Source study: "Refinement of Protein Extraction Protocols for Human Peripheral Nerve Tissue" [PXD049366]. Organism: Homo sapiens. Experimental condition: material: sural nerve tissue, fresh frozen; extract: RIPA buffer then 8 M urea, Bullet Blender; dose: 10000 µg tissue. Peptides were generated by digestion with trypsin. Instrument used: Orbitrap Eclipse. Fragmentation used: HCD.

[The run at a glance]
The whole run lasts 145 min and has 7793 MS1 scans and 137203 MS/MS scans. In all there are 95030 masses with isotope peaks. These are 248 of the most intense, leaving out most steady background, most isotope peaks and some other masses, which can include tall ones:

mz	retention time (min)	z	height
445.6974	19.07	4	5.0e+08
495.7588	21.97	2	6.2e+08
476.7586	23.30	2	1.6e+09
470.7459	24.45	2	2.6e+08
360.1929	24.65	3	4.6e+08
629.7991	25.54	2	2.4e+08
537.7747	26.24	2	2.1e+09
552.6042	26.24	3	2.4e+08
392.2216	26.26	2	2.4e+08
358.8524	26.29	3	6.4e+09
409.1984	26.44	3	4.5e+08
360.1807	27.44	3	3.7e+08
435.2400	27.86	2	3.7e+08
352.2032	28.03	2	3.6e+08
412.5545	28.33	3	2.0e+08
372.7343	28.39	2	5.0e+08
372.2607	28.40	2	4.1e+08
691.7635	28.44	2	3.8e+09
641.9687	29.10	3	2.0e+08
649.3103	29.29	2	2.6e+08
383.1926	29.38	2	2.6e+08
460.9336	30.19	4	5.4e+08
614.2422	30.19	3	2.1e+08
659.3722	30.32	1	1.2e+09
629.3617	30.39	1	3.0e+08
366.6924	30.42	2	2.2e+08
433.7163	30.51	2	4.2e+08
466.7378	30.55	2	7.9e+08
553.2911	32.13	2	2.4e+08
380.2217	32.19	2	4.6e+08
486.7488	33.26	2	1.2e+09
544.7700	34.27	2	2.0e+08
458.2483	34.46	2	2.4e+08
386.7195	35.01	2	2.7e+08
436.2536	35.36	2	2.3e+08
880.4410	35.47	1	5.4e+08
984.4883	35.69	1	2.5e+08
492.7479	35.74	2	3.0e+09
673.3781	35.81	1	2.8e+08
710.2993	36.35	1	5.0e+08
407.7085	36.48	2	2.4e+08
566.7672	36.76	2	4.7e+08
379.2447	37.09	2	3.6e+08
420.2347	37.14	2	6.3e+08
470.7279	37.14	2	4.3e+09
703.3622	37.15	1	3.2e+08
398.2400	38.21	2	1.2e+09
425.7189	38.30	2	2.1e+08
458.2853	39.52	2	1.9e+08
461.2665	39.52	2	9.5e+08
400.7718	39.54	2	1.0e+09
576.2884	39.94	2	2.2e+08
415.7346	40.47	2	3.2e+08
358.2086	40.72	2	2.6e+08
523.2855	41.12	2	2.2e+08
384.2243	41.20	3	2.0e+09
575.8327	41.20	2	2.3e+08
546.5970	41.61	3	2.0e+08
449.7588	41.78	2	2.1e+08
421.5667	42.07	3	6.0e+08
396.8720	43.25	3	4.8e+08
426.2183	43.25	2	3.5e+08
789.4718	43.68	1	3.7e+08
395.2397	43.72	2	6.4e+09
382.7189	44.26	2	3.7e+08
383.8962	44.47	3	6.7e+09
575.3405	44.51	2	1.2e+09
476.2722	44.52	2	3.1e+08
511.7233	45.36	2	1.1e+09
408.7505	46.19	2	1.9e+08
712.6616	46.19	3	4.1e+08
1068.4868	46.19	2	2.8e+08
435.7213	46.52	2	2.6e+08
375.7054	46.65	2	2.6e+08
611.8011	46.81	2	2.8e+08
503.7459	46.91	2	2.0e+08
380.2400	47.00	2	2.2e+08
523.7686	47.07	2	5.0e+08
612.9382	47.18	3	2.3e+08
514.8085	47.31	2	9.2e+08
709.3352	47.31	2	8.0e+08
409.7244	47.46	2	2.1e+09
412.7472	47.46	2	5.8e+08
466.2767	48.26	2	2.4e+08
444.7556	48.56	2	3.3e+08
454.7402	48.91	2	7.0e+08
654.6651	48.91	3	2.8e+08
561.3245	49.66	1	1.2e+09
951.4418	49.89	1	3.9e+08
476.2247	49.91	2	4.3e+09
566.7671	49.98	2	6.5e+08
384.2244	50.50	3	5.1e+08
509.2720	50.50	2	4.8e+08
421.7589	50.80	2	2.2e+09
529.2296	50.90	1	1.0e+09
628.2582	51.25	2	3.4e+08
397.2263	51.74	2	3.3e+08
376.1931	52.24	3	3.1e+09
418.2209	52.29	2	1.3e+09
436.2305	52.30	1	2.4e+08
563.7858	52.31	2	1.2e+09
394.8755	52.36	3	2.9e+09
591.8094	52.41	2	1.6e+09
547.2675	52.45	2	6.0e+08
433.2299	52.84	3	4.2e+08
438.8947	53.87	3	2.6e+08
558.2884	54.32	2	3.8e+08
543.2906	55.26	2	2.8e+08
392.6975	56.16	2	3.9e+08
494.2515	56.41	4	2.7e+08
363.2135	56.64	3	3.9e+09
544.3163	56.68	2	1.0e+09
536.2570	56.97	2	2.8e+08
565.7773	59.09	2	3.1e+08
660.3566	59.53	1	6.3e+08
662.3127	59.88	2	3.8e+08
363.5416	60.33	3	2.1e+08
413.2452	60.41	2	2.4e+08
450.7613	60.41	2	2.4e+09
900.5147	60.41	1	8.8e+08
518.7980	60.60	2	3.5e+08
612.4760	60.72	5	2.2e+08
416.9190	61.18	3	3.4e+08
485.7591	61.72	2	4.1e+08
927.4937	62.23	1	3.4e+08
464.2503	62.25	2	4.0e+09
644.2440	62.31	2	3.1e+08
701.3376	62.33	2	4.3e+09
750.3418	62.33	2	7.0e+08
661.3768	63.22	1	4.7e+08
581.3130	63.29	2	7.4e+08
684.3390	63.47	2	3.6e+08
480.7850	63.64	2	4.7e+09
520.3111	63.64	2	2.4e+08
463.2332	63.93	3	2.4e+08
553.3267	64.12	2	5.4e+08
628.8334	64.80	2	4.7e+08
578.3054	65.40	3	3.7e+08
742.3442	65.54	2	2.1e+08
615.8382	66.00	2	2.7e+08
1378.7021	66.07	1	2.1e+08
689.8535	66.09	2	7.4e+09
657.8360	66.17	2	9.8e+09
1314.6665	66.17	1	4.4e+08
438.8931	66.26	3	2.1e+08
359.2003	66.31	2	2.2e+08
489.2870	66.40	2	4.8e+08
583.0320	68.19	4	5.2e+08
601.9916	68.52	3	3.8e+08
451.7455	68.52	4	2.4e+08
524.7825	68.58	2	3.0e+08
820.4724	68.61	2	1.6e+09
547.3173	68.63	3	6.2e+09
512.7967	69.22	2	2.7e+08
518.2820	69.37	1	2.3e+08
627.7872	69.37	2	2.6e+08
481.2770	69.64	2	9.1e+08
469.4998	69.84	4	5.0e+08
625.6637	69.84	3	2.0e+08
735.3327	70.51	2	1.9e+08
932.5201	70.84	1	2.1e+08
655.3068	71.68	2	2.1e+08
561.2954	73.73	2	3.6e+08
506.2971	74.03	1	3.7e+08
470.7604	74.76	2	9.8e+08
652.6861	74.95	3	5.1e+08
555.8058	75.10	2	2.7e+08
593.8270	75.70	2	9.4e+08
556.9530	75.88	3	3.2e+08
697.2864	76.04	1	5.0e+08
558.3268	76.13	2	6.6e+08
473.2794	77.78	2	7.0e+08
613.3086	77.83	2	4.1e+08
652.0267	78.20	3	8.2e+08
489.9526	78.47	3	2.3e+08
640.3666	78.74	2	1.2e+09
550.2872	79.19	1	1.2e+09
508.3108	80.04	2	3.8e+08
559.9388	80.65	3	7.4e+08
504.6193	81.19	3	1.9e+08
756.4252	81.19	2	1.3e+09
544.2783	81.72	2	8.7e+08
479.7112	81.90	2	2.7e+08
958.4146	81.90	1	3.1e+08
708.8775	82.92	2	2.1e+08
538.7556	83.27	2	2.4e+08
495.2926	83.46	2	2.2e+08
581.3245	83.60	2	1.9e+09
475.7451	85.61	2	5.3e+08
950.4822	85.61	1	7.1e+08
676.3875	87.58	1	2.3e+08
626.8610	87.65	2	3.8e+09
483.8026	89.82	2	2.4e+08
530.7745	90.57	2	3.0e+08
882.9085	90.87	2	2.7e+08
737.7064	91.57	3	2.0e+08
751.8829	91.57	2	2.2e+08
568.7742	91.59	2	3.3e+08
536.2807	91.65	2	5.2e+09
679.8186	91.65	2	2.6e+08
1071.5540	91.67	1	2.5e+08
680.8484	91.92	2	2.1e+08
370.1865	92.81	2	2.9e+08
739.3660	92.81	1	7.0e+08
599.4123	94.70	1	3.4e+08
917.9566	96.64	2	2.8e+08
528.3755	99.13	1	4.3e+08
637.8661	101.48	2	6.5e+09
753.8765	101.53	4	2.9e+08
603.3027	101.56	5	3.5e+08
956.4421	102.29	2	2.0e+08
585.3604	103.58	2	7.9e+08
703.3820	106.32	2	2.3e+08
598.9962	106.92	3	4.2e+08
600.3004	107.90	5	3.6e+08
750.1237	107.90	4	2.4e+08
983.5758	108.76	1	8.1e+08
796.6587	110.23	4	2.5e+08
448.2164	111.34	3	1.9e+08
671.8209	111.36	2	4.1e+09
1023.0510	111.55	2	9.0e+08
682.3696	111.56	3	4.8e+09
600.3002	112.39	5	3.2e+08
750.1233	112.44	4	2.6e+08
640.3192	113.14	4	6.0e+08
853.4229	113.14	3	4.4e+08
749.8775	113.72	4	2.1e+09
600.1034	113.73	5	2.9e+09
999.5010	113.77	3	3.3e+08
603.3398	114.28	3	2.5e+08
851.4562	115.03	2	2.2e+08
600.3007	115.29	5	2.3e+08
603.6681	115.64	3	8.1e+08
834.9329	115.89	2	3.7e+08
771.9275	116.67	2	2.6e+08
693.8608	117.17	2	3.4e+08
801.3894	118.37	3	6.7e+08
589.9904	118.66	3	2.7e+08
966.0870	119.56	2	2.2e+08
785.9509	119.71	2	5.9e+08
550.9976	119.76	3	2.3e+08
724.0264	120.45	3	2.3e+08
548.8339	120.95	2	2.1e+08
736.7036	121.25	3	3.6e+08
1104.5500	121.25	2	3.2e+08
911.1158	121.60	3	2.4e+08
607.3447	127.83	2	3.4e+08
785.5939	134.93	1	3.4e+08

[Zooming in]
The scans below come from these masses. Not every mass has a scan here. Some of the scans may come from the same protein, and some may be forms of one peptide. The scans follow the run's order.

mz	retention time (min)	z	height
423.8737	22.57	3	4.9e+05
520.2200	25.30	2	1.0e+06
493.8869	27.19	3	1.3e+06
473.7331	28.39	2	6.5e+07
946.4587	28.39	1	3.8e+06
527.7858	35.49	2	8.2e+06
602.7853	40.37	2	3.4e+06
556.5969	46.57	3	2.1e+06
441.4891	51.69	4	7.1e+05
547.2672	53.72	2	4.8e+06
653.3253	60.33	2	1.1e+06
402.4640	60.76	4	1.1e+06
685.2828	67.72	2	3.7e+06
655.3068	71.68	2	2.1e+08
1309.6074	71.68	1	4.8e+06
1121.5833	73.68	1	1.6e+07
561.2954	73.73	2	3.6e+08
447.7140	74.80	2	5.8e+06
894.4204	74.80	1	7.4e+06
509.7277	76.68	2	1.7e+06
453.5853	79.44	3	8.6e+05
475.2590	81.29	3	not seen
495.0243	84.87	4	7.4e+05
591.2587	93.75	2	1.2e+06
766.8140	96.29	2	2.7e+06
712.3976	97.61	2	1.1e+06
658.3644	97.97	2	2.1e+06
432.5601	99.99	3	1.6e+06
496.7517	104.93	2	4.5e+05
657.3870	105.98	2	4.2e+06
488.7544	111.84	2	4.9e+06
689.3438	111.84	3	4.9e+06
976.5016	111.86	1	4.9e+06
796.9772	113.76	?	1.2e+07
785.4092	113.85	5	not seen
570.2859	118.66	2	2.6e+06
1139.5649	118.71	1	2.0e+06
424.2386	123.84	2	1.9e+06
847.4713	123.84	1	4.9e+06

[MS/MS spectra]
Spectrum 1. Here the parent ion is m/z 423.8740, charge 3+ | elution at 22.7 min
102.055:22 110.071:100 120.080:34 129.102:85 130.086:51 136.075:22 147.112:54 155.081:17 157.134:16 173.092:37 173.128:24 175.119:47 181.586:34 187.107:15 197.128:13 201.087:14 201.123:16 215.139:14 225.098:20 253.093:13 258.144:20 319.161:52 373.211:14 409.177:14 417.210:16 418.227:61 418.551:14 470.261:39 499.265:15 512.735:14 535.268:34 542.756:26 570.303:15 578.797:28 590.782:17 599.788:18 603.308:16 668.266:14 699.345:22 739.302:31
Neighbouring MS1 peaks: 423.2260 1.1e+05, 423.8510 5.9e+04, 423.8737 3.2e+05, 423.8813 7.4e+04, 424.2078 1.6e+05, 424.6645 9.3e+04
Peaks accounted for:
m/z 147.112: y_1 +K
m/z 319.161: y_3 +GD
m/z 418.227: y_4 +V
m/z 535.268: y_10++
m/z 599.788: y_11++ +E
m/z 201.087: b_2 +AE
m/z 668.266: b_6
m/z 739.302: b_7 +A
m/z 129.102: y_1-H2O
m/z 130.086: y_1-NH3
m/z 590.782: y_11-H2O++
m/z 173.092: a_2
m/z 225.098: internal SH
m/z 253.093: internal HD
m/z 102.055: Imm-E
m/z 110.071: Imm-H
Best candidate: AESHDQALVGDK [99%]
Protein: 1,4-alpha-glucan-branching enzyme (GBE1, Q04446)

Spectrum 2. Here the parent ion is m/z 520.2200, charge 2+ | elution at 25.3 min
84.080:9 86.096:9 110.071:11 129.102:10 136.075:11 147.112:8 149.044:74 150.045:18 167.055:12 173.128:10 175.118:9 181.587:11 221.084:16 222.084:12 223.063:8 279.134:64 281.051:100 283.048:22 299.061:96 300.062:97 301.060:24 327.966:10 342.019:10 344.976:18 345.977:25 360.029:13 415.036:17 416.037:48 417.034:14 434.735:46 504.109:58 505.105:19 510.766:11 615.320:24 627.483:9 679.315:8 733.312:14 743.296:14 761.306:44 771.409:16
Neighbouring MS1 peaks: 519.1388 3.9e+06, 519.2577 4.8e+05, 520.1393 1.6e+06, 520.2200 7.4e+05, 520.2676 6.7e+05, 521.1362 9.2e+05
Peaks accounted for:
m/z 279.134: y_2 +PY
m/z 761.306: b_7
m/z 743.296: b_7-H2O
m/z 733.312: a_7
m/z 136.075: Imm-Y
Best candidate: ADRDESSPY [25%]; something else [75%]
Protein: Small ribosomal subunit protein uS11 (RPS14, P62263), if the peptide is right

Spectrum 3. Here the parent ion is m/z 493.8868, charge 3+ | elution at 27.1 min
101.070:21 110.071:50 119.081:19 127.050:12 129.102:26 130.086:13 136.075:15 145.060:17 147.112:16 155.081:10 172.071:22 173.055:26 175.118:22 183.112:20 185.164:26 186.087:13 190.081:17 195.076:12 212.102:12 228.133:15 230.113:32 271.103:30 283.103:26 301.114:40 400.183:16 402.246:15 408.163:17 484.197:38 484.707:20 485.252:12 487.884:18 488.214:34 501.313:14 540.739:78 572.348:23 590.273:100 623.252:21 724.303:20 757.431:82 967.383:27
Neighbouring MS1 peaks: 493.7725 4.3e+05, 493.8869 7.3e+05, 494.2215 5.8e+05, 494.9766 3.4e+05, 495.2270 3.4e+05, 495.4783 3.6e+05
Peaks accounted for:
m/z 271.103: y_2 +HD
m/z 408.163: y_3 +H
m/z 623.252: y_5 +SQ
m/z 724.303: y_6 +T
m/z 967.383: y_8 +NE
m/z 484.197: y_8++
m/z 540.739: y_9++ +I
m/z 590.273: y_10++ +V
m/z 173.055: b_2 +DG
m/z 301.114: b_3 +Q
m/z 400.183: b_4 +V
m/z 127.050: y_2-H2O++
m/z 283.103: b_3-H2O
m/z 145.060: a_2
m/z 487.884: prec-H2O+++
m/z 488.214: prec-NH3+++
m/z 186.087: internal GQ
m/z 228.133: internal QV
m/z 101.070: Imm-Q
m/z 110.071: Imm-H
Best candidate: DGQVINETSQHHD [99%]
Protein: Vimentin (VIM, P08670)

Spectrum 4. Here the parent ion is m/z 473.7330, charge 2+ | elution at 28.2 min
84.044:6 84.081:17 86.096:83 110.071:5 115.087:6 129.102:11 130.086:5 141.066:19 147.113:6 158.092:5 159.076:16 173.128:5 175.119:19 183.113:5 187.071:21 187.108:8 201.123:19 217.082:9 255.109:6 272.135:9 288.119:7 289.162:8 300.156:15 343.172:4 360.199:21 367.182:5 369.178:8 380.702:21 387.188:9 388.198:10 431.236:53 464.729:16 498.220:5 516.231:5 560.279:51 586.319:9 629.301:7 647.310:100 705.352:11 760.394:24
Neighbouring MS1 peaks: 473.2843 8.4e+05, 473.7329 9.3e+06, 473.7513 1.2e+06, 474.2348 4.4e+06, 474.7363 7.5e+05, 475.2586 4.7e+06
Peaks accounted for:
m/z 175.119: y_1 +R
m/z 289.162: y_2 +N
m/z 360.199: y_3 +A
m/z 431.236: y_4 +A
m/z 560.279: y_5 +E
m/z 647.310: y_6 +S
m/z 760.394: y_7 +L
m/z 380.702: y_7++
m/z 187.071: b_2 +AD
m/z 300.156: b_3 +L
m/z 387.188: b_4 +S
m/z 516.231: b_5 +E
m/z 158.092: y_1-NH3
m/z 272.135: y_2-NH3
m/z 343.172: y_3-NH3
m/z 629.301: y_6-H2O
m/z 369.178: b_4-H2O
m/z 498.220: b_5-H2O
m/z 159.076: a_2
m/z 464.729: prec-H2O++
m/z 173.128: internal LS-CO
m/z 183.113: internal LS-H2O
m/z 201.123: internal LS
m/z 217.082: internal SE
m/z 288.119: internal SEA
m/z 84.044: Imm-E-H2O
m/z 86.096: Imm-L/I
Best candidate: ADLSEAANR [99%]
Protein: Vimentin (VIM, P08670)

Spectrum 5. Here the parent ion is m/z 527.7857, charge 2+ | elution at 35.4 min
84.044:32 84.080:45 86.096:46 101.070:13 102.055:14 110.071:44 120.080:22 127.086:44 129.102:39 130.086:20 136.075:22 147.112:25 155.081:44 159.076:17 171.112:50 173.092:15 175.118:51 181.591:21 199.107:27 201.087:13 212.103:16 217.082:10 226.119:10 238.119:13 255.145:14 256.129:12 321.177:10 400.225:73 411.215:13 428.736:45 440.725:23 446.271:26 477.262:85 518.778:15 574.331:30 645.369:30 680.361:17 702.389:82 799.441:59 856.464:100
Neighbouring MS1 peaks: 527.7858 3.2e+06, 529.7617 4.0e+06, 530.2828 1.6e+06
Peaks accounted for:
m/z 175.118: y_1 +R
m/z 446.271: y_4 +SAL
m/z 574.331: y_5 +Q
m/z 645.369: y_6 +A
m/z 702.389: y_7 +G
m/z 799.441: y_8 +P
m/z 400.225: y_8++
m/z 856.464: y_9 +G
m/z 428.736: y_9++
m/z 477.262: y_10++ +P
m/z 199.107: b_2 +TP
m/z 256.129: b_3 +G
m/z 238.119: b_3-H2O
m/z 171.112: a_2
m/z 518.778: prec-H2O++
m/z 127.086: internal PG-CO
m/z 155.081: internal PG
m/z 159.076: internal SA
m/z 212.103: internal GPG
m/z 226.119: internal PGA
m/z 84.044: Imm-Q-NH3
m/z 86.096: Imm-L/I
m/z 101.070: Imm-Q
Best candidate: TPGPGAQSALR [99%]
Protein: Small ribosomal subunit protein uS11 (RPS14, P62263)

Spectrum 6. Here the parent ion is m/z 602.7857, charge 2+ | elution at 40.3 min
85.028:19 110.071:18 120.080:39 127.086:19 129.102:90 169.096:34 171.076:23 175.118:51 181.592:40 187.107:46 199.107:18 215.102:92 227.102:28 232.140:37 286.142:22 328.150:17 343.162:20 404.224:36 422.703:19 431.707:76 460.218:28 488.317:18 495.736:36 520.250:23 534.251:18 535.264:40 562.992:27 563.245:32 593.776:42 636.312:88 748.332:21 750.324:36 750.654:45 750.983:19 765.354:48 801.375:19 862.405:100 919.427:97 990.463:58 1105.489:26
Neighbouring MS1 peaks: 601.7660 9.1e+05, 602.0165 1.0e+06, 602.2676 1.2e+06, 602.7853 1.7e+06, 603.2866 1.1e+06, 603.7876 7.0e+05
Peaks accounted for:
m/z 175.118: y_1 +R
m/z 404.224: y_3 +TQ
m/z 535.264: y_4 +M
m/z 636.312: y_5 +T
m/z 765.354: y_6 +E
m/z 862.405: y_7 +P
m/z 431.707: y_7++
m/z 919.427: y_8 +G
m/z 460.218: y_8++
m/z 990.463: y_9 +A
m/z 495.736: y_9++
m/z 1105.489: y_10 +D
m/z 215.102: b_2 +VD
m/z 286.142: b_3 +A
m/z 343.162: b_4 +G
m/z 748.332: y_6-NH3
m/z 422.703: y_7-H2O++
m/z 187.107: a_2
m/z 593.776: prec-H2O++
m/z 199.107: internal PE-CO
m/z 227.102: internal PE
m/z 328.150: internal PET
Best candidate: VDAGPETMTQR [99%]
Protein: Adenylate kinase isoenzyme 1 (AK1, P00568)

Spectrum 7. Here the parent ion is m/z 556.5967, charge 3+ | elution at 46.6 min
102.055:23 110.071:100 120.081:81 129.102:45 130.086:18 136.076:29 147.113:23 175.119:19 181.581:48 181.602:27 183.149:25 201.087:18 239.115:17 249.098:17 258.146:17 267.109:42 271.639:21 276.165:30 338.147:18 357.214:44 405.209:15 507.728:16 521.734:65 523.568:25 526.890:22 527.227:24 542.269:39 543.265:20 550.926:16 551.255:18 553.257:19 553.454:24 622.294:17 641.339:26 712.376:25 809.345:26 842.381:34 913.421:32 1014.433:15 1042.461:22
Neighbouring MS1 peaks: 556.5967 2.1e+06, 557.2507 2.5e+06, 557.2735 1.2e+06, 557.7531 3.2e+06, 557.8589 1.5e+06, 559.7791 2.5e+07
Peaks accounted for:
m/z 175.119: y_1 +R
m/z 276.165: y_2 +T
m/z 405.209: y_3 +E
m/z 542.269: y_4 +H
m/z 271.639: y_4++
m/z 641.339: y_5 +V
m/z 712.376: y_6 +A
m/z 267.109: b_2 +HE
m/z 338.147: b_3 +A
m/z 809.345: b_7
m/z 249.098: b_2-H2O
m/z 239.115: a_2
m/z 550.926: prec-NH3+++
m/z 201.087: internal EA
m/z 102.055: Imm-E
m/z 110.071: Imm-H
m/z 120.081: Imm-F
m/z 551.255: prec-NH3+++ isotope
Best candidate: HEALENDFAVHETR [99%]
Protein: Spectrin alpha chain, erythrocytic 1 (SPTA1, P02549)

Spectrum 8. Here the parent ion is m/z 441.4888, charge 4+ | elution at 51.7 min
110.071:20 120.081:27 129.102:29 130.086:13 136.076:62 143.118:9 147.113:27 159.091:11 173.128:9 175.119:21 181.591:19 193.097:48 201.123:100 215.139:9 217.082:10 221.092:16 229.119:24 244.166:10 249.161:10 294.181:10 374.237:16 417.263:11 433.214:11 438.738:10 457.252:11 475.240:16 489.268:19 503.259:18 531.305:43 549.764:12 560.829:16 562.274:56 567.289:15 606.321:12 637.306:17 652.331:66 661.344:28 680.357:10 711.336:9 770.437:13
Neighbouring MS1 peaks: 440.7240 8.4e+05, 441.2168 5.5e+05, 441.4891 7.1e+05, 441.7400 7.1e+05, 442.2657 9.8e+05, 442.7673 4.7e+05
Peaks accounted for:
m/z 147.113: y_1 +K
m/z 438.738: y_8++
m/z 503.259: y_9++ +E
m/z 567.289: y_10++ +Q
m/z 417.263: b_3 +RFL
m/z 531.305: b_4 +N
m/z 129.102: y_1-H2O
m/z 130.086: y_1-NH3
m/z 110.071: Imm-H
m/z 120.081: Imm-F
Best candidate: RFLNVQELAAAHHEK [90%]
Protein: Spectrin alpha chain, erythrocytic 1 (SPTA1, P02549)

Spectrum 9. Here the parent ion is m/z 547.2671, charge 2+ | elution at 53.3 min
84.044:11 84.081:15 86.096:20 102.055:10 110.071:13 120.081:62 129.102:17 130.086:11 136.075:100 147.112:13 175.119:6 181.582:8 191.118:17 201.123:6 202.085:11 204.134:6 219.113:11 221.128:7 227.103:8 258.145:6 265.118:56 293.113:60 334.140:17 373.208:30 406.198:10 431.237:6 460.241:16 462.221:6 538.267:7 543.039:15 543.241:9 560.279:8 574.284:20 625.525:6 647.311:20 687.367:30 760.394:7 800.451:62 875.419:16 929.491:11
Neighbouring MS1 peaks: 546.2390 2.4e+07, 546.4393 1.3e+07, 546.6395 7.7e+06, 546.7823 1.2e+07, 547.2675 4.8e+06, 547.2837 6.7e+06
Relative to scan 4, this peptide measures about 147.07 Da heavier. Shared peaks include that scan's y_1, y_4, y_5, y_6 and y_7. Shifted by that mass: scan 4's b_2 to 334.140 (b_3 here).
Peaks accounted for:
m/z 175.119: y_1 +R
m/z 431.237: y_4 +AAN
m/z 560.279: y_5 +E
m/z 647.311: y_6 +S
m/z 760.394: y_7 +L
m/z 875.419: y_8 +D
m/z 219.113: b_2 +FA
m/z 334.140: b_3 +D
m/z 191.118: a_2
m/z 538.267: prec-H2O++
m/z 84.044: Imm-E-H2O
m/z 86.096: Imm-L/I
m/z 102.055: Imm-E
m/z 120.081: Imm-F
Best candidate: FADLSEAANR [99%]
Protein: Vimentin (VIM, P08670)

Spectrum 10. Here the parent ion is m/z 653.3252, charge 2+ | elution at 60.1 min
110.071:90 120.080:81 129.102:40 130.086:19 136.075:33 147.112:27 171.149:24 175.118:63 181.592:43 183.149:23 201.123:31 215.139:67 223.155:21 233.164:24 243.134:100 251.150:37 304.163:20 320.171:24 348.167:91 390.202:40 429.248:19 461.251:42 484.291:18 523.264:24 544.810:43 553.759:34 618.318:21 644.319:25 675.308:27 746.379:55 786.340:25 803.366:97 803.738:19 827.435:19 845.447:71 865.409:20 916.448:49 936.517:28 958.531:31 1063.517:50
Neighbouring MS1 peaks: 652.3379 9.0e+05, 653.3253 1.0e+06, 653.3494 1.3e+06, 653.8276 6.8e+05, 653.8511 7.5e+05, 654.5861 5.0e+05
Peaks accounted for:
m/z 175.118: y_1 +R
m/z 304.163: y_2 +E
m/z 675.308: y_5 +QNE
m/z 803.366: y_6 +Q
m/z 916.448: y_7 +I
m/z 1063.517: y_8 +F
m/z 243.134: b_2 +LE
m/z 390.202: b_3 +F
m/z 786.340: y_6-NH3
m/z 215.139: a_2
m/z 644.319: prec-H2O++
m/z 120.080: Imm-F
Best candidate: LEFIQQNEER [99%]
Protein: Protein transport protein Sec23A (SEC23A, Q15436) (or a close relative)

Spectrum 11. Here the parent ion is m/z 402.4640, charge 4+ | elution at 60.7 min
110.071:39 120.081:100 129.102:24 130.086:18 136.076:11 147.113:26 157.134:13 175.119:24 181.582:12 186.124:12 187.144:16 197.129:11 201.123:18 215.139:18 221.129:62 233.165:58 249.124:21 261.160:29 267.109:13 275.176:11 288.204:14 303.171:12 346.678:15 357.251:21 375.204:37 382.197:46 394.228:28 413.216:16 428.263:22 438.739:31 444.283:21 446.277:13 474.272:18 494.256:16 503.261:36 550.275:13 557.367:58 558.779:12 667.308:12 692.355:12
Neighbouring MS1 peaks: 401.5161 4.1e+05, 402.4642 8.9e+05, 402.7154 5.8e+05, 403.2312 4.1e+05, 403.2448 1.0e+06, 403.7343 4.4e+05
Compared with scan 8, this peptide measures about 156.10 Da lighter. Recurring here: that scan's y_1, y_8++ and y_9++. Moved by the same mass: that scan's b_3 to 261.160 (b_2 here), b_4 to 375.204 (b_3 here).
Peaks accounted for:
m/z 147.113: y_1 +K
m/z 413.216: y_3 +HE
m/z 550.275: y_4 +H
m/z 692.355: y_6 +AA
m/z 346.678: y_6++
m/z 382.197: y_7++ +A
m/z 438.739: y_8++ +L
m/z 503.261: y_9++ +E
m/z 261.160: b_2 +FL
m/z 375.204: b_3 +N
m/z 474.272: b_4 +V
m/z 129.102: y_1-H2O
m/z 130.086: y_1-NH3
m/z 494.256: y_9-H2O++
m/z 558.779: y_10-NH3++
m/z 233.165: a_2
m/z 446.277: a_4
m/z 267.109: internal HE
m/z 110.071: Imm-H
m/z 120.081: Imm-F
Best candidate: FLNVQELAAAHHEK [99%]
Protein: Spectrin alpha chain, erythrocytic 1 (SPTA1, P02549)

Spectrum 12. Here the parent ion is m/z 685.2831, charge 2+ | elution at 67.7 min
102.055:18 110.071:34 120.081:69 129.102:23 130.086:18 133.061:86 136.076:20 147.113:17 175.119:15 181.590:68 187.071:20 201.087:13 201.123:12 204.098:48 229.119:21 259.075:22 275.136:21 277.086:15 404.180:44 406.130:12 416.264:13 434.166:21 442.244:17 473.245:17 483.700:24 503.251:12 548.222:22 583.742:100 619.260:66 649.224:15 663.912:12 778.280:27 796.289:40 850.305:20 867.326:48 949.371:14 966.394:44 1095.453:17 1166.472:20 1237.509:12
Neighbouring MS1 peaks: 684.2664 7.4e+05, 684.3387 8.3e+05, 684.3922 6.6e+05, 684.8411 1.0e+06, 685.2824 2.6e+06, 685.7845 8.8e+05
Peaks accounted for:
m/z 133.061: y_1 +N
m/z 204.098: y_2 +A
m/z 275.136: y_3 +A
m/z 404.180: y_4 +E
m/z 503.251: y_5 +V
m/z 277.086: b_2 +EM[Oxidation]
m/z 406.130: b_3 +E
m/z 649.224: b_5 +EN
m/z 796.289: b_6 +F
m/z 867.326: b_7 +A
m/z 966.394: b_8 +V
m/z 1166.472: b_10 +EA
m/z 1237.509: b_11 +A
m/z 187.071: y_2-NH3
m/z 259.075: b_2-H2O
m/z 778.280: b_6-H2O
m/z 850.305: b_7-NH3
m/z 949.371: b_8-NH3
m/z 102.055: a_1
m/z 201.087: internal EA
m/z 201.123: internal VE-CO
m/z 229.119: internal VE
m/z 120.081: Imm-F
Best candidate: EM[Oxidation]EENFAVEAAN [99%]
Protein: Vimentin (VIM, P08670)

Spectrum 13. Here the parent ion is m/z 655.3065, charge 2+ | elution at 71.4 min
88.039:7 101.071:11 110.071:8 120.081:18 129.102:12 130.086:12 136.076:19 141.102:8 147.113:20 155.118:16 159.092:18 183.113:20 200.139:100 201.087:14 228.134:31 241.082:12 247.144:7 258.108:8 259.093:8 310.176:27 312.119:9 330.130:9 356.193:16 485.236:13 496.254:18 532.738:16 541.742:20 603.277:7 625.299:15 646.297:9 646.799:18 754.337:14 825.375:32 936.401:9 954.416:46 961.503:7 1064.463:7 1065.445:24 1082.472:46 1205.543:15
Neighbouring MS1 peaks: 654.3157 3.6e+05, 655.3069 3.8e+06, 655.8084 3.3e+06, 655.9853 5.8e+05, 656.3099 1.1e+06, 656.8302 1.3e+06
Peaks accounted for:
m/z 147.113: y_1 +K
m/z 310.176: y_2 +Y
m/z 496.254: y_3 +W
m/z 625.299: y_4 +E
m/z 754.337: y_5 +E
m/z 825.375: y_6 +A
m/z 954.416: y_7 +E
m/z 1082.472: y_8 +Q
m/z 541.742: y_8++
m/z 228.134: b_2 +NL
m/z 356.193: b_3 +Q
m/z 485.236: b_4 +E
m/z 129.102: y_1-H2O
m/z 130.086: y_1-NH3
m/z 936.401: y_7-H2O
m/z 1064.463: y_8-H2O
m/z 1065.445: y_8-NH3
m/z 532.738: y_8-H2O++
m/z 200.139: a_2
m/z 646.297: prec-H2O++
m/z 646.799: prec-NH3++
m/z 201.087: internal EA
m/z 241.082: internal EE-H2O
m/z 258.108: internal QE
m/z 259.093: internal EE
m/z 312.119: internal EAE-H2O
m/z 330.130: internal EAE
m/z 101.071: Imm-Q
m/z 136.076: Imm-Y
m/z 159.092: Imm-W
Best candidate: NLQEAEEWYK [99%]
Protein: Vimentin (VIM, P08670) (or a close relative)

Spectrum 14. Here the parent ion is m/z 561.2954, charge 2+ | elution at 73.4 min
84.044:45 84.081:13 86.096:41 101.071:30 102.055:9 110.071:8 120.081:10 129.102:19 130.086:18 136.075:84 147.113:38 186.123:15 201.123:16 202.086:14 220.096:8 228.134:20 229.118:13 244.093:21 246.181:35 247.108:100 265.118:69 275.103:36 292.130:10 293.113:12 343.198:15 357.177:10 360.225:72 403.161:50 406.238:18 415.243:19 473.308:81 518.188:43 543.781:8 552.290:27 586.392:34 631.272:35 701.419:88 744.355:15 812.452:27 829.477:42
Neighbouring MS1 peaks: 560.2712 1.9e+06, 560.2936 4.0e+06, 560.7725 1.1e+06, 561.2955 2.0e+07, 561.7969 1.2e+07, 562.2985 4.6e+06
Peaks accounted for:
m/z 147.113: y_1 +K
m/z 246.181: y_2 +V
m/z 360.225: y_3 +N
m/z 473.308: y_4 +L
m/z 586.392: y_5 +L
m/z 701.419: y_6 +D
m/z 829.477: y_7 +Q
m/z 415.243: y_7++
m/z 293.113: b_2 +EY
m/z 129.102: y_1-H2O
m/z 130.086: y_1-NH3
m/z 343.198: y_3-NH3
m/z 812.452: y_7-NH3
m/z 406.238: y_7-H2O++
m/z 275.103: b_2-H2O
m/z 403.161: b_3-H2O
m/z 518.188: b_4-H2O
m/z 631.272: b_5-H2O
m/z 744.355: b_6-H2O
m/z 102.055: a_1
m/z 265.118: a_2
m/z 552.290: prec-H2O++
m/z 201.123: internal DL-CO
m/z 228.134: internal LN
m/z 229.118: internal DL
m/z 244.093: internal QD
m/z 292.130: internal YQ
m/z 357.177: internal QDL
m/z 84.044: Imm-E-H2O
m/z 84.081: Imm-K-NH3
m/z 86.096: Imm-L/I
m/z 101.071: Imm-Q
m/z 136.075: Imm-Y
Best candidate: EYQDLLNVK [99%]
Protein: Vimentin (VIM, P08670) (or a close relative)

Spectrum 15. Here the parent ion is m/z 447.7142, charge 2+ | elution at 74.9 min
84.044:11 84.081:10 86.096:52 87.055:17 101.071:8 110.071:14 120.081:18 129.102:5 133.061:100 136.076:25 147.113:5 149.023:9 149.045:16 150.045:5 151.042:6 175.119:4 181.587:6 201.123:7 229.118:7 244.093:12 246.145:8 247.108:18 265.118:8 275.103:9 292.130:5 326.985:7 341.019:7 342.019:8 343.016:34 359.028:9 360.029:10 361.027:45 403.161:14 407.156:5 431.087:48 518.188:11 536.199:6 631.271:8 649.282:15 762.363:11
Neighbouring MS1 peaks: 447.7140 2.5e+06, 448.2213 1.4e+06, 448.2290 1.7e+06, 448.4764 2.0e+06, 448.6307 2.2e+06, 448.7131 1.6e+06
Peaks accounted for:
m/z 133.061: y_1 +N
m/z 246.145: y_2 +L
m/z 536.199: b_4
m/z 649.282: b_5 +L
m/z 762.363: b_6 +L
m/z 229.118: y_2-NH3
m/z 275.103: b_2-H2O
m/z 403.161: b_3-H2O
m/z 518.188: b_4-H2O
m/z 631.271: b_5-H2O
m/z 265.118: a_2
m/z 244.093: internal QD
m/z 292.130: internal YQ
m/z 407.156: internal YQD
m/z 84.044: Imm-E-H2O
m/z 86.096: Imm-L/I
m/z 87.055: Imm-N
m/z 101.071: Imm-Q
m/z 136.076: Imm-Y
Best candidate: EYQDLLN [90%]
Protein: Vimentin (VIM, P08670) (or a close relative)

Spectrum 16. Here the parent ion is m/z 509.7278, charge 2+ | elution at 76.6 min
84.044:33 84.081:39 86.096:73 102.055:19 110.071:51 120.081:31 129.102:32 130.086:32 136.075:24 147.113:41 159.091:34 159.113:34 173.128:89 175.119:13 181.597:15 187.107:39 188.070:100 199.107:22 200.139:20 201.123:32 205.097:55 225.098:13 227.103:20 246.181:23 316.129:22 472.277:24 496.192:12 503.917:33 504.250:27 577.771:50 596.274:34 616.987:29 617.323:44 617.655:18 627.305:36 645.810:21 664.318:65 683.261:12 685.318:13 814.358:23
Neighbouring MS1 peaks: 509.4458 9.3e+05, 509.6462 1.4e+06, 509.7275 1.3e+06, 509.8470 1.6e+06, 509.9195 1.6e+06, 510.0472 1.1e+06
Peaks accounted for:
m/z 205.097: y_1 +W
m/z 685.318: b_6
m/z 814.358: b_7 +E
m/z 316.129: y_2-H2O
m/z 200.139: a_2
m/z 84.044: Imm-E-H2O
m/z 86.096: Imm-L/I
m/z 102.055: Imm-E
m/z 159.091: Imm-W
Best candidate: NLQEAEEW [45%]; something else [55%]
Protein: Vimentin (VIM, P08670) (or a close relative), if the peptide is right

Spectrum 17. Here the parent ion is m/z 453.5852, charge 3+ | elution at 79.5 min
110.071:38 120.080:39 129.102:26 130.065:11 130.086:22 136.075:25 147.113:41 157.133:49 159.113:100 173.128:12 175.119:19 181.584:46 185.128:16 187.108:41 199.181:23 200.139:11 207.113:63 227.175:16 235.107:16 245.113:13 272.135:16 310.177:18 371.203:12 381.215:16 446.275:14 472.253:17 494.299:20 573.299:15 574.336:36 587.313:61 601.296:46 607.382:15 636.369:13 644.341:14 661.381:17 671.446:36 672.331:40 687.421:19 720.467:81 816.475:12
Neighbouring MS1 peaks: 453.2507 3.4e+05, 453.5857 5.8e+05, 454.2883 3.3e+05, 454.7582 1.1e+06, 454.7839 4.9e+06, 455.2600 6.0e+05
Peaks accounted for:
m/z 147.113: y_1 +K
m/z 446.275: y_3 +WI
m/z 574.336: y_4 +Q
m/z 687.421: y_5 +I
m/z 272.135: b_2 +RD
m/z 371.203: b_3 +V
m/z 472.253: b_4 +T
m/z 601.296: b_5 +E
m/z 672.331: b_6 +A
m/z 129.102: y_1-H2O
m/z 130.086: y_1-NH3
m/z 573.299: a_5
m/z 644.341: a_6
Best candidate: RDVTEAIQWIK [99%]
Protein: Spectrin alpha chain, erythrocytic 1 (SPTA1, P02549)

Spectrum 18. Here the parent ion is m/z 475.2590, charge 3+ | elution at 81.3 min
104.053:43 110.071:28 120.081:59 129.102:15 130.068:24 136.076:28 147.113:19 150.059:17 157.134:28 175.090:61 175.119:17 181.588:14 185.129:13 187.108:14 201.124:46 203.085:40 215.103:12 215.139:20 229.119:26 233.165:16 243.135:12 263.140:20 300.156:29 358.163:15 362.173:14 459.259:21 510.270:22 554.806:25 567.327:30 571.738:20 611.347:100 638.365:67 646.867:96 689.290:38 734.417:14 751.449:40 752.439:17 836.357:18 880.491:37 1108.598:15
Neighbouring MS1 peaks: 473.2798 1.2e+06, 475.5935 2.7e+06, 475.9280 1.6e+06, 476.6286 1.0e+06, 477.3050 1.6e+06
Peaks accounted for:
m/z 147.113: y_1 +K
m/z 567.327: y_4 +TYR
m/z 638.365: y_5 +A
m/z 751.449: y_6 +I
m/z 880.491: y_7 +E
m/z 1108.598: y_9 +DI
m/z 554.806: y_9++
m/z 611.347: y_10++ +L
m/z 646.867: y_11++ +A
m/z 203.085: b_2 +MA
m/z 129.102: y_1-H2O
m/z 734.417: y_6-NH3
m/z 175.090: a_2
m/z 157.134: internal AL-CO
m/z 185.129: internal AL
m/z 201.124: internal LD-CO
m/z 215.139: internal IE-CO
m/z 229.119: internal LD
m/z 243.135: internal IE
m/z 300.156: internal ALD
m/z 358.163: internal DIE
m/z 104.053: Imm-M
m/z 136.076: Imm-Y
Best candidate: MALDIEIATYRK [99%]
Protein: Vimentin (VIM, P08670) (or a close relative)

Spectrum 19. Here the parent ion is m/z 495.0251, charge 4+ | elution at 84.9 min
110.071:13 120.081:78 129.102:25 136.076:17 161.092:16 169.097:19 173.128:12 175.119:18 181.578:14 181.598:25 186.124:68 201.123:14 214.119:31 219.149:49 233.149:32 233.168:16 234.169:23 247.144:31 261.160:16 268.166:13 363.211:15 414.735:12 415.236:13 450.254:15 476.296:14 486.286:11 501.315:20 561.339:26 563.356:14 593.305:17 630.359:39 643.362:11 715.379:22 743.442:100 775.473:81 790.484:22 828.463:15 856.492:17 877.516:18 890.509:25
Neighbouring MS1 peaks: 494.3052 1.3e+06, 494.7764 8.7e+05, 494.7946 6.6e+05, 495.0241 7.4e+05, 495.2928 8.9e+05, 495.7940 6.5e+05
Peaks accounted for:
m/z 175.119: y_1 +R
m/z 856.492: y_8
m/z 643.362: y_12++
m/z 593.305: b_5
m/z 715.379: b_13-NH3++
m/z 110.071: Imm-H
Best candidate: HVQIDVDVSKPDLTAALR [45%]; something else [55%]
Protein: Vimentin (VIM, P08670), if the peptide is right

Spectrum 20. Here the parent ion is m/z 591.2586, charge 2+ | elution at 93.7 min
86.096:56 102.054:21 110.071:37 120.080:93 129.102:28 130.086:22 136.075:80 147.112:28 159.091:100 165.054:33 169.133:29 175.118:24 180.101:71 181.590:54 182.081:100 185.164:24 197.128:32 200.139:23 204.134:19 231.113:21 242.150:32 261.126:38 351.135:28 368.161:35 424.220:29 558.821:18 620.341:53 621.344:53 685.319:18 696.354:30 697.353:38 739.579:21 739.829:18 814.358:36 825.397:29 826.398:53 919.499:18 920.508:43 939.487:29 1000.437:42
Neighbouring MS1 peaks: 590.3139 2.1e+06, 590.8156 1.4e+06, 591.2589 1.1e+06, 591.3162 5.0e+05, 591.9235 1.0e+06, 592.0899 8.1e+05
Peaks accounted for:
m/z 182.081: y_1 +Y
m/z 368.161: y_2 +W
m/z 685.319: b_6
m/z 814.358: b_7 +E
m/z 1000.437: b_8 +W
m/z 200.139: a_2
m/z 86.096: Imm-L/I
m/z 102.054: Imm-E
m/z 136.075: Imm-Y
m/z 159.091: Imm-W
Best candidate: NLQEAEEWY [55%]; something else [45%]
Protein: Vimentin (VIM, P08670) (or a close relative), if the peptide is right

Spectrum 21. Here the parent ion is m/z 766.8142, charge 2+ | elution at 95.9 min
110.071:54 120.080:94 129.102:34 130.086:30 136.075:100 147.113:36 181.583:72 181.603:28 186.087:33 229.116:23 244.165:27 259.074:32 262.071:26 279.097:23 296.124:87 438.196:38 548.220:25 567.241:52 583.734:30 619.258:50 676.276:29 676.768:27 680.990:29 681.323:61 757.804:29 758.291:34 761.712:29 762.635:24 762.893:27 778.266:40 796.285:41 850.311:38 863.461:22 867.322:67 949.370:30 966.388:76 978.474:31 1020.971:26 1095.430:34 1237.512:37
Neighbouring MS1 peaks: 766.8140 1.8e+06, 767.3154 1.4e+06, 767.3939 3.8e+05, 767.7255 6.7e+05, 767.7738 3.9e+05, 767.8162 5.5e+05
Relative to scan 12, this peptide measures about 163.06 Da heavier. Shared peaks include scan 12's b_6, b_7, b_8 and b_11. Moved by the same mass: that scan's y_1 to 296.124 (y_2 here), y_3 to 438.196 (y_4 here), y_4 to 567.241 (y_5 here).
Peaks accounted for:
m/z 296.124: y_2 +NY
m/z 438.196: y_4 +AA
m/z 567.241: y_5 +E
m/z 796.285: b_6
m/z 867.322: b_7 +A
m/z 966.388: b_8 +V
m/z 1095.430: b_9 +E
m/z 1237.512: b_11 +AA
m/z 279.097: y_2-NH3
m/z 259.074: b_2-H2O
m/z 778.266: b_6-H2O
m/z 949.370: b_8-NH3
m/z 757.804: prec-H2O++
m/z 186.087: internal AN
m/z 229.116: internal VE
m/z 120.080: Imm-F
m/z 136.075: Imm-Y
Best candidate: EM[Oxidation]EENFAVEAANY [90%]
Protein: Vimentin (VIM, P08670)

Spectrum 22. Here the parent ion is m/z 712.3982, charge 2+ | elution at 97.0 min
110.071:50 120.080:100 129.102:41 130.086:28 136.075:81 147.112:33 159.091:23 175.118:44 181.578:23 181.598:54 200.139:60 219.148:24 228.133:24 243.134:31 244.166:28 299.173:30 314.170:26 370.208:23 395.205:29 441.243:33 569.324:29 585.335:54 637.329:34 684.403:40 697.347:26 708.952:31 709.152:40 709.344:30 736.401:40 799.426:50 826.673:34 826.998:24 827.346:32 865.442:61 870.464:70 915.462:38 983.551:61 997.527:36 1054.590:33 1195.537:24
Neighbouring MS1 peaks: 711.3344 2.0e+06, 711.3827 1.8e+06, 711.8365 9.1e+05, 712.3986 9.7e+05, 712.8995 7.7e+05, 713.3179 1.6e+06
Peaks accounted for:
m/z 175.118: y_1 +R
m/z 585.335: y_5
m/z 684.403: y_6 +V
m/z 799.426: y_7 +D
m/z 870.464: y_8 +A
m/z 983.551: y_9 +L
m/z 1054.590: y_10 +A
m/z 299.173: b_3 +ALN
m/z 370.208: b_4 +A
m/z 441.243: b_5 +A
m/z 314.170: internal ELA
Best candidate: ALNAALADVPELAR [99%]
Protein: 1,4-alpha-glucan-branching enzyme (GBE1, Q04446)

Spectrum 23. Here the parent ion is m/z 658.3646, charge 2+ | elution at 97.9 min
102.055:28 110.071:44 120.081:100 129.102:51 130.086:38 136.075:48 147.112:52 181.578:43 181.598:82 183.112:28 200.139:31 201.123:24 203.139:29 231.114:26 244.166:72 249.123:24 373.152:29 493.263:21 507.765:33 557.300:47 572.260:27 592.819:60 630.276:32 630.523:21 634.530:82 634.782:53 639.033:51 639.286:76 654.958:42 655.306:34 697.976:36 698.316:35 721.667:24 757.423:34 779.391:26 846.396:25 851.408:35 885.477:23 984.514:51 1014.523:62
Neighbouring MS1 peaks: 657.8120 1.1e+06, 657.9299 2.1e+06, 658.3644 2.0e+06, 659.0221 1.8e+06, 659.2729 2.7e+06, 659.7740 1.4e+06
Peaks accounted for:
m/z 203.139: y_2 +AL
m/z 757.423: b_7
m/z 885.477: b_8 +Q
m/z 1014.523: b_9 +E
m/z 507.765: b_9++
m/z 557.300: b_10++ +V
m/z 592.819: b_11++ +A
m/z 102.055: Imm-E
Best candidate: SRLDTLAQEVAL [80%]; something else [20%]
Protein: Tetranectin (CLEC3B, P05452), if the peptide is right

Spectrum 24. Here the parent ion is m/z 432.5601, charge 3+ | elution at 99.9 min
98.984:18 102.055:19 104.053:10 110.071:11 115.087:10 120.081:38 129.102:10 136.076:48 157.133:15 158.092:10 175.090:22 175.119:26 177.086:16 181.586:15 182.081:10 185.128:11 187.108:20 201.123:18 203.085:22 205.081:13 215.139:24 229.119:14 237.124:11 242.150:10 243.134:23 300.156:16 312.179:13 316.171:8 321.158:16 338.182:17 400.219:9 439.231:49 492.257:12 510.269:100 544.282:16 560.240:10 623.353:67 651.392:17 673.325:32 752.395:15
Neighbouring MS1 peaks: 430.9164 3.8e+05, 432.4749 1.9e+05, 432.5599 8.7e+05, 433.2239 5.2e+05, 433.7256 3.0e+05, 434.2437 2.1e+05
Relative to scan 18, the neutral mass is about 128.10 Da lighter. The peaks in common include that scan's b_2. Shifted by that mass: that scan's y_4 to 439.231 (y_3 here), y_5 to 510.269 (y_4 here), y_6 to 623.353 (y_5 here), y_7 to 752.395 (y_6 here).
Peaks accounted for:
m/z 175.119: y_1 +R
m/z 338.182: y_2 +Y
m/z 439.231: y_3 +T
m/z 510.269: y_4 +A
m/z 623.353: y_5 +I
m/z 312.179: y_5++
m/z 752.395: y_6 +E
m/z 203.085: b_2 +MA
m/z 316.171: b_3 +L
m/z 544.282: b_5 +DI
m/z 673.325: b_6 +E
m/z 158.092: y_1-NH3
m/z 321.158: y_2-NH3
m/z 492.257: y_4-H2O
m/z 175.090: a_2
m/z 157.133: internal AL-CO
m/z 185.128: internal AL
m/z 201.123: internal LD-CO
m/z 215.139: internal IE-CO
m/z 229.119: internal LD
m/z 243.134: internal IE
m/z 300.156: internal ALD
m/z 102.055: Imm-E
m/z 104.053: Imm-M
m/z 136.076: Imm-Y
Best candidate: MALDIEIATYR [99%]
Protein: Vimentin (VIM, P08670) (or a close relative)

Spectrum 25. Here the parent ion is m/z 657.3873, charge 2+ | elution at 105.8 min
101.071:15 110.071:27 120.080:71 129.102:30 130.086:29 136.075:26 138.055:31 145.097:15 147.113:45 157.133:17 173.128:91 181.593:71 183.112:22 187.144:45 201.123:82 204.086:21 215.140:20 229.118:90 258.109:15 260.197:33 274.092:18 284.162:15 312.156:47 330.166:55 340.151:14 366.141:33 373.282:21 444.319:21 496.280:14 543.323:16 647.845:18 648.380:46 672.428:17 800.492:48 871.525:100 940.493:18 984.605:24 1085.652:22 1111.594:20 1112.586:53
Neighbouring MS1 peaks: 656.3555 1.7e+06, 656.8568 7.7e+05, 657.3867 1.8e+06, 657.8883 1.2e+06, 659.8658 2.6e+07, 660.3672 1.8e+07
Peaks accounted for:
m/z 147.113: y_1 +K
m/z 260.197: y_2 +L
m/z 373.282: y_3 +L
m/z 444.319: y_4 +A
m/z 672.428: y_6 +EV
m/z 800.492: y_7 +Q
m/z 871.525: y_8 +A
m/z 984.605: y_9 +L
m/z 1085.652: y_10 +T
m/z 229.118: b_2 +LD
m/z 330.166: b_3 +T
m/z 129.102: y_1-H2O
m/z 130.086: y_1-NH3
m/z 312.156: b_3-H2O
m/z 496.280: b_5-H2O
m/z 201.123: a_2
m/z 648.380: prec-H2O++
m/z 187.144: internal TL-CO
m/z 215.140: internal TL
m/z 258.109: internal QE
m/z 101.071: Imm-Q
Best candidate: LDTLAQEVALLK [99%]
Protein: Tetranectin (CLEC3B, P05452)

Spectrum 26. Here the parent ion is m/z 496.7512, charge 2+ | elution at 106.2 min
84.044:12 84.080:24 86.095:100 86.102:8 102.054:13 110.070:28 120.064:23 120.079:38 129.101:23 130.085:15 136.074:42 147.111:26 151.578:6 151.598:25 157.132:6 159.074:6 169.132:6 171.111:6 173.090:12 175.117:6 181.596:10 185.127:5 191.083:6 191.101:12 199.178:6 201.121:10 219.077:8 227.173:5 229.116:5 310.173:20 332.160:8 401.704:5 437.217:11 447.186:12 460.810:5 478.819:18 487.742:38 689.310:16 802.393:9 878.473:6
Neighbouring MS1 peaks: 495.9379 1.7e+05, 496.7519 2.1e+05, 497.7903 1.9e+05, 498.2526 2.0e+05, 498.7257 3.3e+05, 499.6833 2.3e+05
Peaks accounted for:
m/z 120.064: y_1 +T
m/z 191.101: y_2 +A
m/z 219.077: b_2 +M[Oxidation]A
m/z 332.160: b_3 +L
m/z 447.186: b_4 +D
m/z 689.310: b_6 +IE
m/z 802.393: b_7 +I
m/z 102.054: y_1-H2O
m/z 173.090: y_2-H2O
m/z 191.083: a_2
m/z 487.742: prec-H2O++
m/z 157.132: internal AL-CO
m/z 185.127: internal AL
m/z 201.121: internal LD-CO
m/z 229.116: internal LD
m/z 84.044: Imm-E-H2O
m/z 86.095: Imm-L/I
Best candidate: M[Oxidation]ALDIEIAT [99%]
Protein: Vimentin (VIM, P08670) (or a close relative)

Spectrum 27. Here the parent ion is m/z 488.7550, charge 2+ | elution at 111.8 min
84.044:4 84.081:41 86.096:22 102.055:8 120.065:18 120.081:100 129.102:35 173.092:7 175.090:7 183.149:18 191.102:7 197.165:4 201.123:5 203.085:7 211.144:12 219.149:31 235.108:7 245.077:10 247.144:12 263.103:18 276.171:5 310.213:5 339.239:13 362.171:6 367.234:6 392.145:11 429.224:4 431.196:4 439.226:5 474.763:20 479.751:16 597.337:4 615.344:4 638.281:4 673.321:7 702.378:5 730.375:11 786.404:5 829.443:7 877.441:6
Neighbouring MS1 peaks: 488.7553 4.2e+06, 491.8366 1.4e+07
Against scan 26, this peptide measures about 15.99 Da lighter. Recurring here: that scan's y_1 and y_2. Moved by the same mass: that scan's b_2 to 203.085, b_4 to 431.196, b_6 to 673.321, b_7 to 786.404.
Peaks accounted for:
m/z 120.065: y_1 +T
m/z 191.102: y_2 +A
m/z 203.085: b_2 +MA
m/z 431.196: b_4 +LD
m/z 673.321: b_6 +IE
m/z 786.404: b_7 +I
m/z 102.055: y_1-H2O
m/z 173.092: y_2-H2O
m/z 175.090: a_2
m/z 479.751: prec-H2O++
m/z 84.044: Imm-E-H2O
m/z 86.096: Imm-L/I
Best candidate: MALDIEIAT [90%]
Protein: Vimentin (VIM, P08670) (or a close relative)

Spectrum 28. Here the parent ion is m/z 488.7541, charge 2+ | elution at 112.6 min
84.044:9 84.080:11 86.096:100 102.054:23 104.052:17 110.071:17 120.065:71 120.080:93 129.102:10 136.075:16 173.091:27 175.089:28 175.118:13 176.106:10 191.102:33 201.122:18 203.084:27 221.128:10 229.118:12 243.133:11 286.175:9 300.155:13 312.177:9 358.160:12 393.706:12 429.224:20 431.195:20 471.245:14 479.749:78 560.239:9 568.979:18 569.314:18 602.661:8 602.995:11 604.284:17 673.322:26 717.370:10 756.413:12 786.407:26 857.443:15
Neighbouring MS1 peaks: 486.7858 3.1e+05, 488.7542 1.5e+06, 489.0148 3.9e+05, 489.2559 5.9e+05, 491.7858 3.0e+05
Same precursor as scan 27. The peaks in common include scan 27's b_2, b_4, b_6, b_7, y_1 and y_2.
Peaks accounted for:
m/z 120.065: y_1 +T
m/z 191.102: y_2 +A
m/z 203.084: b_2 +MA
m/z 431.195: b_4 +LD
m/z 673.322: b_6 +IE
m/z 786.407: b_7 +I
m/z 857.443: b_8 +A
m/z 102.054: y_1-H2O
m/z 173.091: y_2-H2O
m/z 286.175: y_3-H2O
m/z 756.413: y_7-H2O
m/z 175.089: a_2
m/z 479.749: prec-H2O++
m/z 201.122: internal LD-CO
m/z 229.118: internal LD
m/z 243.133: internal IE
m/z 300.155: internal ALD
m/z 358.160: internal DIE
m/z 471.245: internal LDIE
m/z 84.044: Imm-E-H2O
m/z 86.096: Imm-L/I
m/z 104.052: Imm-M
Best candidate: MALDIEIAT [99%]
Protein: Vimentin (VIM, P08670) (or a close relative)

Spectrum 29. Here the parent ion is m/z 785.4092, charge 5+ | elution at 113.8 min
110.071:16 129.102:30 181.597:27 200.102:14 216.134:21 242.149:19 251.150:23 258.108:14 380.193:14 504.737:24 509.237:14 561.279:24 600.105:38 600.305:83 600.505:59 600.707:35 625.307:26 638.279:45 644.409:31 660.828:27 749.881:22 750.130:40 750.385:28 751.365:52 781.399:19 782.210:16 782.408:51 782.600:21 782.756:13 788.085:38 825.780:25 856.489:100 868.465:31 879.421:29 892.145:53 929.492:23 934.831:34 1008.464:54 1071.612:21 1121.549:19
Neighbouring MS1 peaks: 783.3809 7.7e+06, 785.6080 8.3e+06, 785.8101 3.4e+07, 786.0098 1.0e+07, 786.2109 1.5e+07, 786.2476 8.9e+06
Peaks accounted for:
m/z 644.409: y_6
m/z 856.489: y_8 +PD
m/z 1071.612: y_10 +SK
m/z 788.085: y_21+++
m/z 825.780: y_22+++ +I
m/z 868.465: y_23+++ +Q
m/z 892.145: y_24+++ +A
m/z 934.831: y_25+++ +Q
m/z 251.150: b_2 +LH
m/z 380.193: b_3 +E
m/z 509.237: b_4 +E
m/z 638.279: b_5 +E
m/z 751.365: b_6 +I
m/z 879.421: b_7 +Q
m/z 1008.464: b_8 +E
m/z 504.737: b_8++
m/z 1121.549: b_9 +L
m/z 561.279: b_9++
m/z 625.307: b_10++ +Q
m/z 660.828: b_11++ +A
m/z 781.399: b_13++ +QI
m/z 181.597: b_3-H2O++
m/z 200.102: internal QA
m/z 216.134: internal SK
m/z 242.149: internal IQ
m/z 258.108: internal QE
m/z 110.071: Imm-H
Best candidate: LHEEEIQELQAQIQEQHVQIDVDVSKPDLTAALR [90%]
Protein: Vimentin (VIM, P08670)

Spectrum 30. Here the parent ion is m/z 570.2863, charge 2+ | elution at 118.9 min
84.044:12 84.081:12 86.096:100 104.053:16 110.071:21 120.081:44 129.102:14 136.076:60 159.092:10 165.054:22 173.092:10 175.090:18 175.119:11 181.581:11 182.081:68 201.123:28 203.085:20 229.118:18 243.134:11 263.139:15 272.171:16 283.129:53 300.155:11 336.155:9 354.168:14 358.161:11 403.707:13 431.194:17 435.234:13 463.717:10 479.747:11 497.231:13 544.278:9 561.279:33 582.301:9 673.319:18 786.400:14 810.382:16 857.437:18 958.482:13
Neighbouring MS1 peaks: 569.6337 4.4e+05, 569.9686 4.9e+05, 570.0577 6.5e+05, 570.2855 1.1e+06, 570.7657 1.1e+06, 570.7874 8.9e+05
Compared with scan 24, the neutral mass is about 156.10 Da lighter. Shared peaks include that scan's b_2, b_5 and b_6. Shifted by that mass: that scan's y_2 to 182.081 (y_1 here), y_3 to 283.129 (y_2 here), y_4 to 354.168 (y_3 here).
Peaks accounted for:
m/z 182.081: y_1 +Y
m/z 283.129: y_2 +T
m/z 354.168: y_3 +A
m/z 203.085: b_2 +MA
m/z 431.194: b_4 +LD
m/z 544.278: b_5 +I
m/z 673.319: b_6 +E
m/z 786.400: b_7 +I
m/z 857.437: b_8 +A
m/z 958.482: b_9 +T
m/z 336.155: y_3-H2O
m/z 175.090: a_2
m/z 561.279: prec-H2O++
m/z 173.092: internal AT
m/z 201.123: internal LD-CO
m/z 229.118: internal LD
m/z 243.134: internal IE
m/z 300.155: internal ALD
m/z 358.161: internal DIE
m/z 84.044: Imm-E-H2O
m/z 86.096: Imm-L/I
m/z 104.053: Imm-M
m/z 136.076: Imm-Y
Best candidate: MALDIEIATY [99%]
Protein: Vimentin (VIM, P08670) (or a close relative)

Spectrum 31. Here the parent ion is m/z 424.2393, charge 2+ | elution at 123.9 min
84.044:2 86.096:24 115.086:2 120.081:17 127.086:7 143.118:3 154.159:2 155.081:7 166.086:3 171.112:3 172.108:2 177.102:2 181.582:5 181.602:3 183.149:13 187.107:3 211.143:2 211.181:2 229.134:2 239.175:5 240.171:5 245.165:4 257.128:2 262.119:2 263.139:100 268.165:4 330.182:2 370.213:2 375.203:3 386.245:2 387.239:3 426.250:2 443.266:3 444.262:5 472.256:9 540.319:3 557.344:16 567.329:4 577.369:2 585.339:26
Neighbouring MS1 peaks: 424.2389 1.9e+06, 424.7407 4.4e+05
Peaks accounted for:
m/z 166.086: y_1 +F
m/z 263.139: y_2 +P
m/z 171.112: b_2 +IG
m/z 375.203: b_4 +FG
m/z 472.256: b_5 +P
m/z 585.339: b_6 +I
m/z 567.329: b_6-H2O
m/z 143.118: a_2
m/z 444.262: a_5
m/z 557.344: a_6
m/z 127.086: internal GP-CO
m/z 155.081: internal GP
m/z 183.149: internal PI-CO
m/z 211.143: internal PI
m/z 262.119: internal GFG
m/z 268.165: internal GPI
m/z 86.096: Imm-L/I
m/z 120.081: Imm-F
Best candidate: IGFGPIPF [95%]
Protein: Neurofilament heavy polypeptide (NEFH, P12036)

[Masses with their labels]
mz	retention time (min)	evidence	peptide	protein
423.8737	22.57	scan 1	AESHDQALVGDK	GBE1
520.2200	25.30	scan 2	ADRDESSPY (only a guess)	RPS14, if the peptide is right
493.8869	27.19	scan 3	DGQVINETSQHHD	VIM
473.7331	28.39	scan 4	ADLSEAANR	VIM
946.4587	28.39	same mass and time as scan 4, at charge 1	ADLSEAANR	VIM
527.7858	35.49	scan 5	TPGPGAQSALR	RPS14
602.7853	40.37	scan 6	VDAGPETMTQR	AK1
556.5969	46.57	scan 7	HEALENDFAVHETR	SPTA1
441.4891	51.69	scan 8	RFLNVQELAAAHHEK	SPTA1
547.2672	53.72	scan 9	FADLSEAANR	VIM
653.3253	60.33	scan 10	LEFIQQNEER	SEC23A (or a close relative)
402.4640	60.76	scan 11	FLNVQELAAAHHEK	SPTA1
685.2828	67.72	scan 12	EM[Oxidation]EENFAVEAAN	VIM
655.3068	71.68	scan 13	NLQEAEEWYK	VIM (or a close relative)
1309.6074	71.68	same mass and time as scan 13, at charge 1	NLQEAEEWYK	VIM (or a close relative)
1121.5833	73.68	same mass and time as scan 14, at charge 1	EYQDLLNVK	VIM (or a close relative)
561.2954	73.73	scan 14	EYQDLLNVK	VIM (or a close relative)
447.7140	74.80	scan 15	EYQDLLN	VIM (or a close relative)
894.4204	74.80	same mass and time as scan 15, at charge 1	EYQDLLN	VIM (or a close relative)
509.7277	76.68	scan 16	NLQEAEEW (only a guess)	VIM (or a close relative), if the peptide is right
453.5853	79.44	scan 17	RDVTEAIQWIK	SPTA1
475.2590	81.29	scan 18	MALDIEIATYRK	VIM (or a close relative)
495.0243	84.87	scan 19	HVQIDVDVSKPDLTAALR (only a guess)	VIM, if the peptide is right
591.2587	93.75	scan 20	NLQEAEEWY (uncertain)	VIM (or a close relative), if the peptide is right
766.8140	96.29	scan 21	EM[Oxidation]EENFAVEAANY	VIM
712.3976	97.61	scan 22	ALNAALADVPELAR	GBE1
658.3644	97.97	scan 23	SRLDTLAQEVAL (uncertain)	CLEC3B, if the peptide is right
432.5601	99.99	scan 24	MALDIEIATYR	VIM (or a close relative)
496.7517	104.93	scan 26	M[Oxidation]ALDIEIAT	VIM (or a close relative)
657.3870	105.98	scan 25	LDTLAQEVALLK	CLEC3B
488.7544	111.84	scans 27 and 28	MALDIEIAT	VIM (or a close relative)
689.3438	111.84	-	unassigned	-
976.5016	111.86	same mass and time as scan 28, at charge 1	MALDIEIAT	VIM (or a close relative)
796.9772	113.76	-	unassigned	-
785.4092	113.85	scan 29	LHEEEIQELQAQIQEQHVQIDVDVSKPDLTAALR	VIM
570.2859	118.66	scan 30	MALDIEIATY	VIM (or a close relative)
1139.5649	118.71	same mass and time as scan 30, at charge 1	MALDIEIATY	VIM (or a close relative)
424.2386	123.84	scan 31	IGFGPIPF	NEFH
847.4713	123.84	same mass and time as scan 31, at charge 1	IGFGPIPF	NEFH

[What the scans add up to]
- Scans 1 and 22: 2 peptides of 1,4-alpha-glucan-branching enzyme (GBE1, Q04446). These scans cover residues 17-30 and 477-488 of its 702 residues.
- Scans 3, 4, 9, 12, 13, 14, 15, 18, 21, 24, 26, 27, 28, 29 and 30: 13 peptides of Vimentin (VIM, P08670). These scans cover residues 237-270, 283-292, 295-304, 346-358, 382-402 and 451-463 of its 466 residues. 7 of the peptides could also come from a close relative. Scans 16, 19 and 20 may belong here too.
- Scans 7, 8, 11 and 17: 4 peptides of Spectrin alpha chain, erythrocytic 1 (SPTA1, P02549). These scans cover residues 271-281, 1694-1708 and 1861-1874 of its 2419 residues.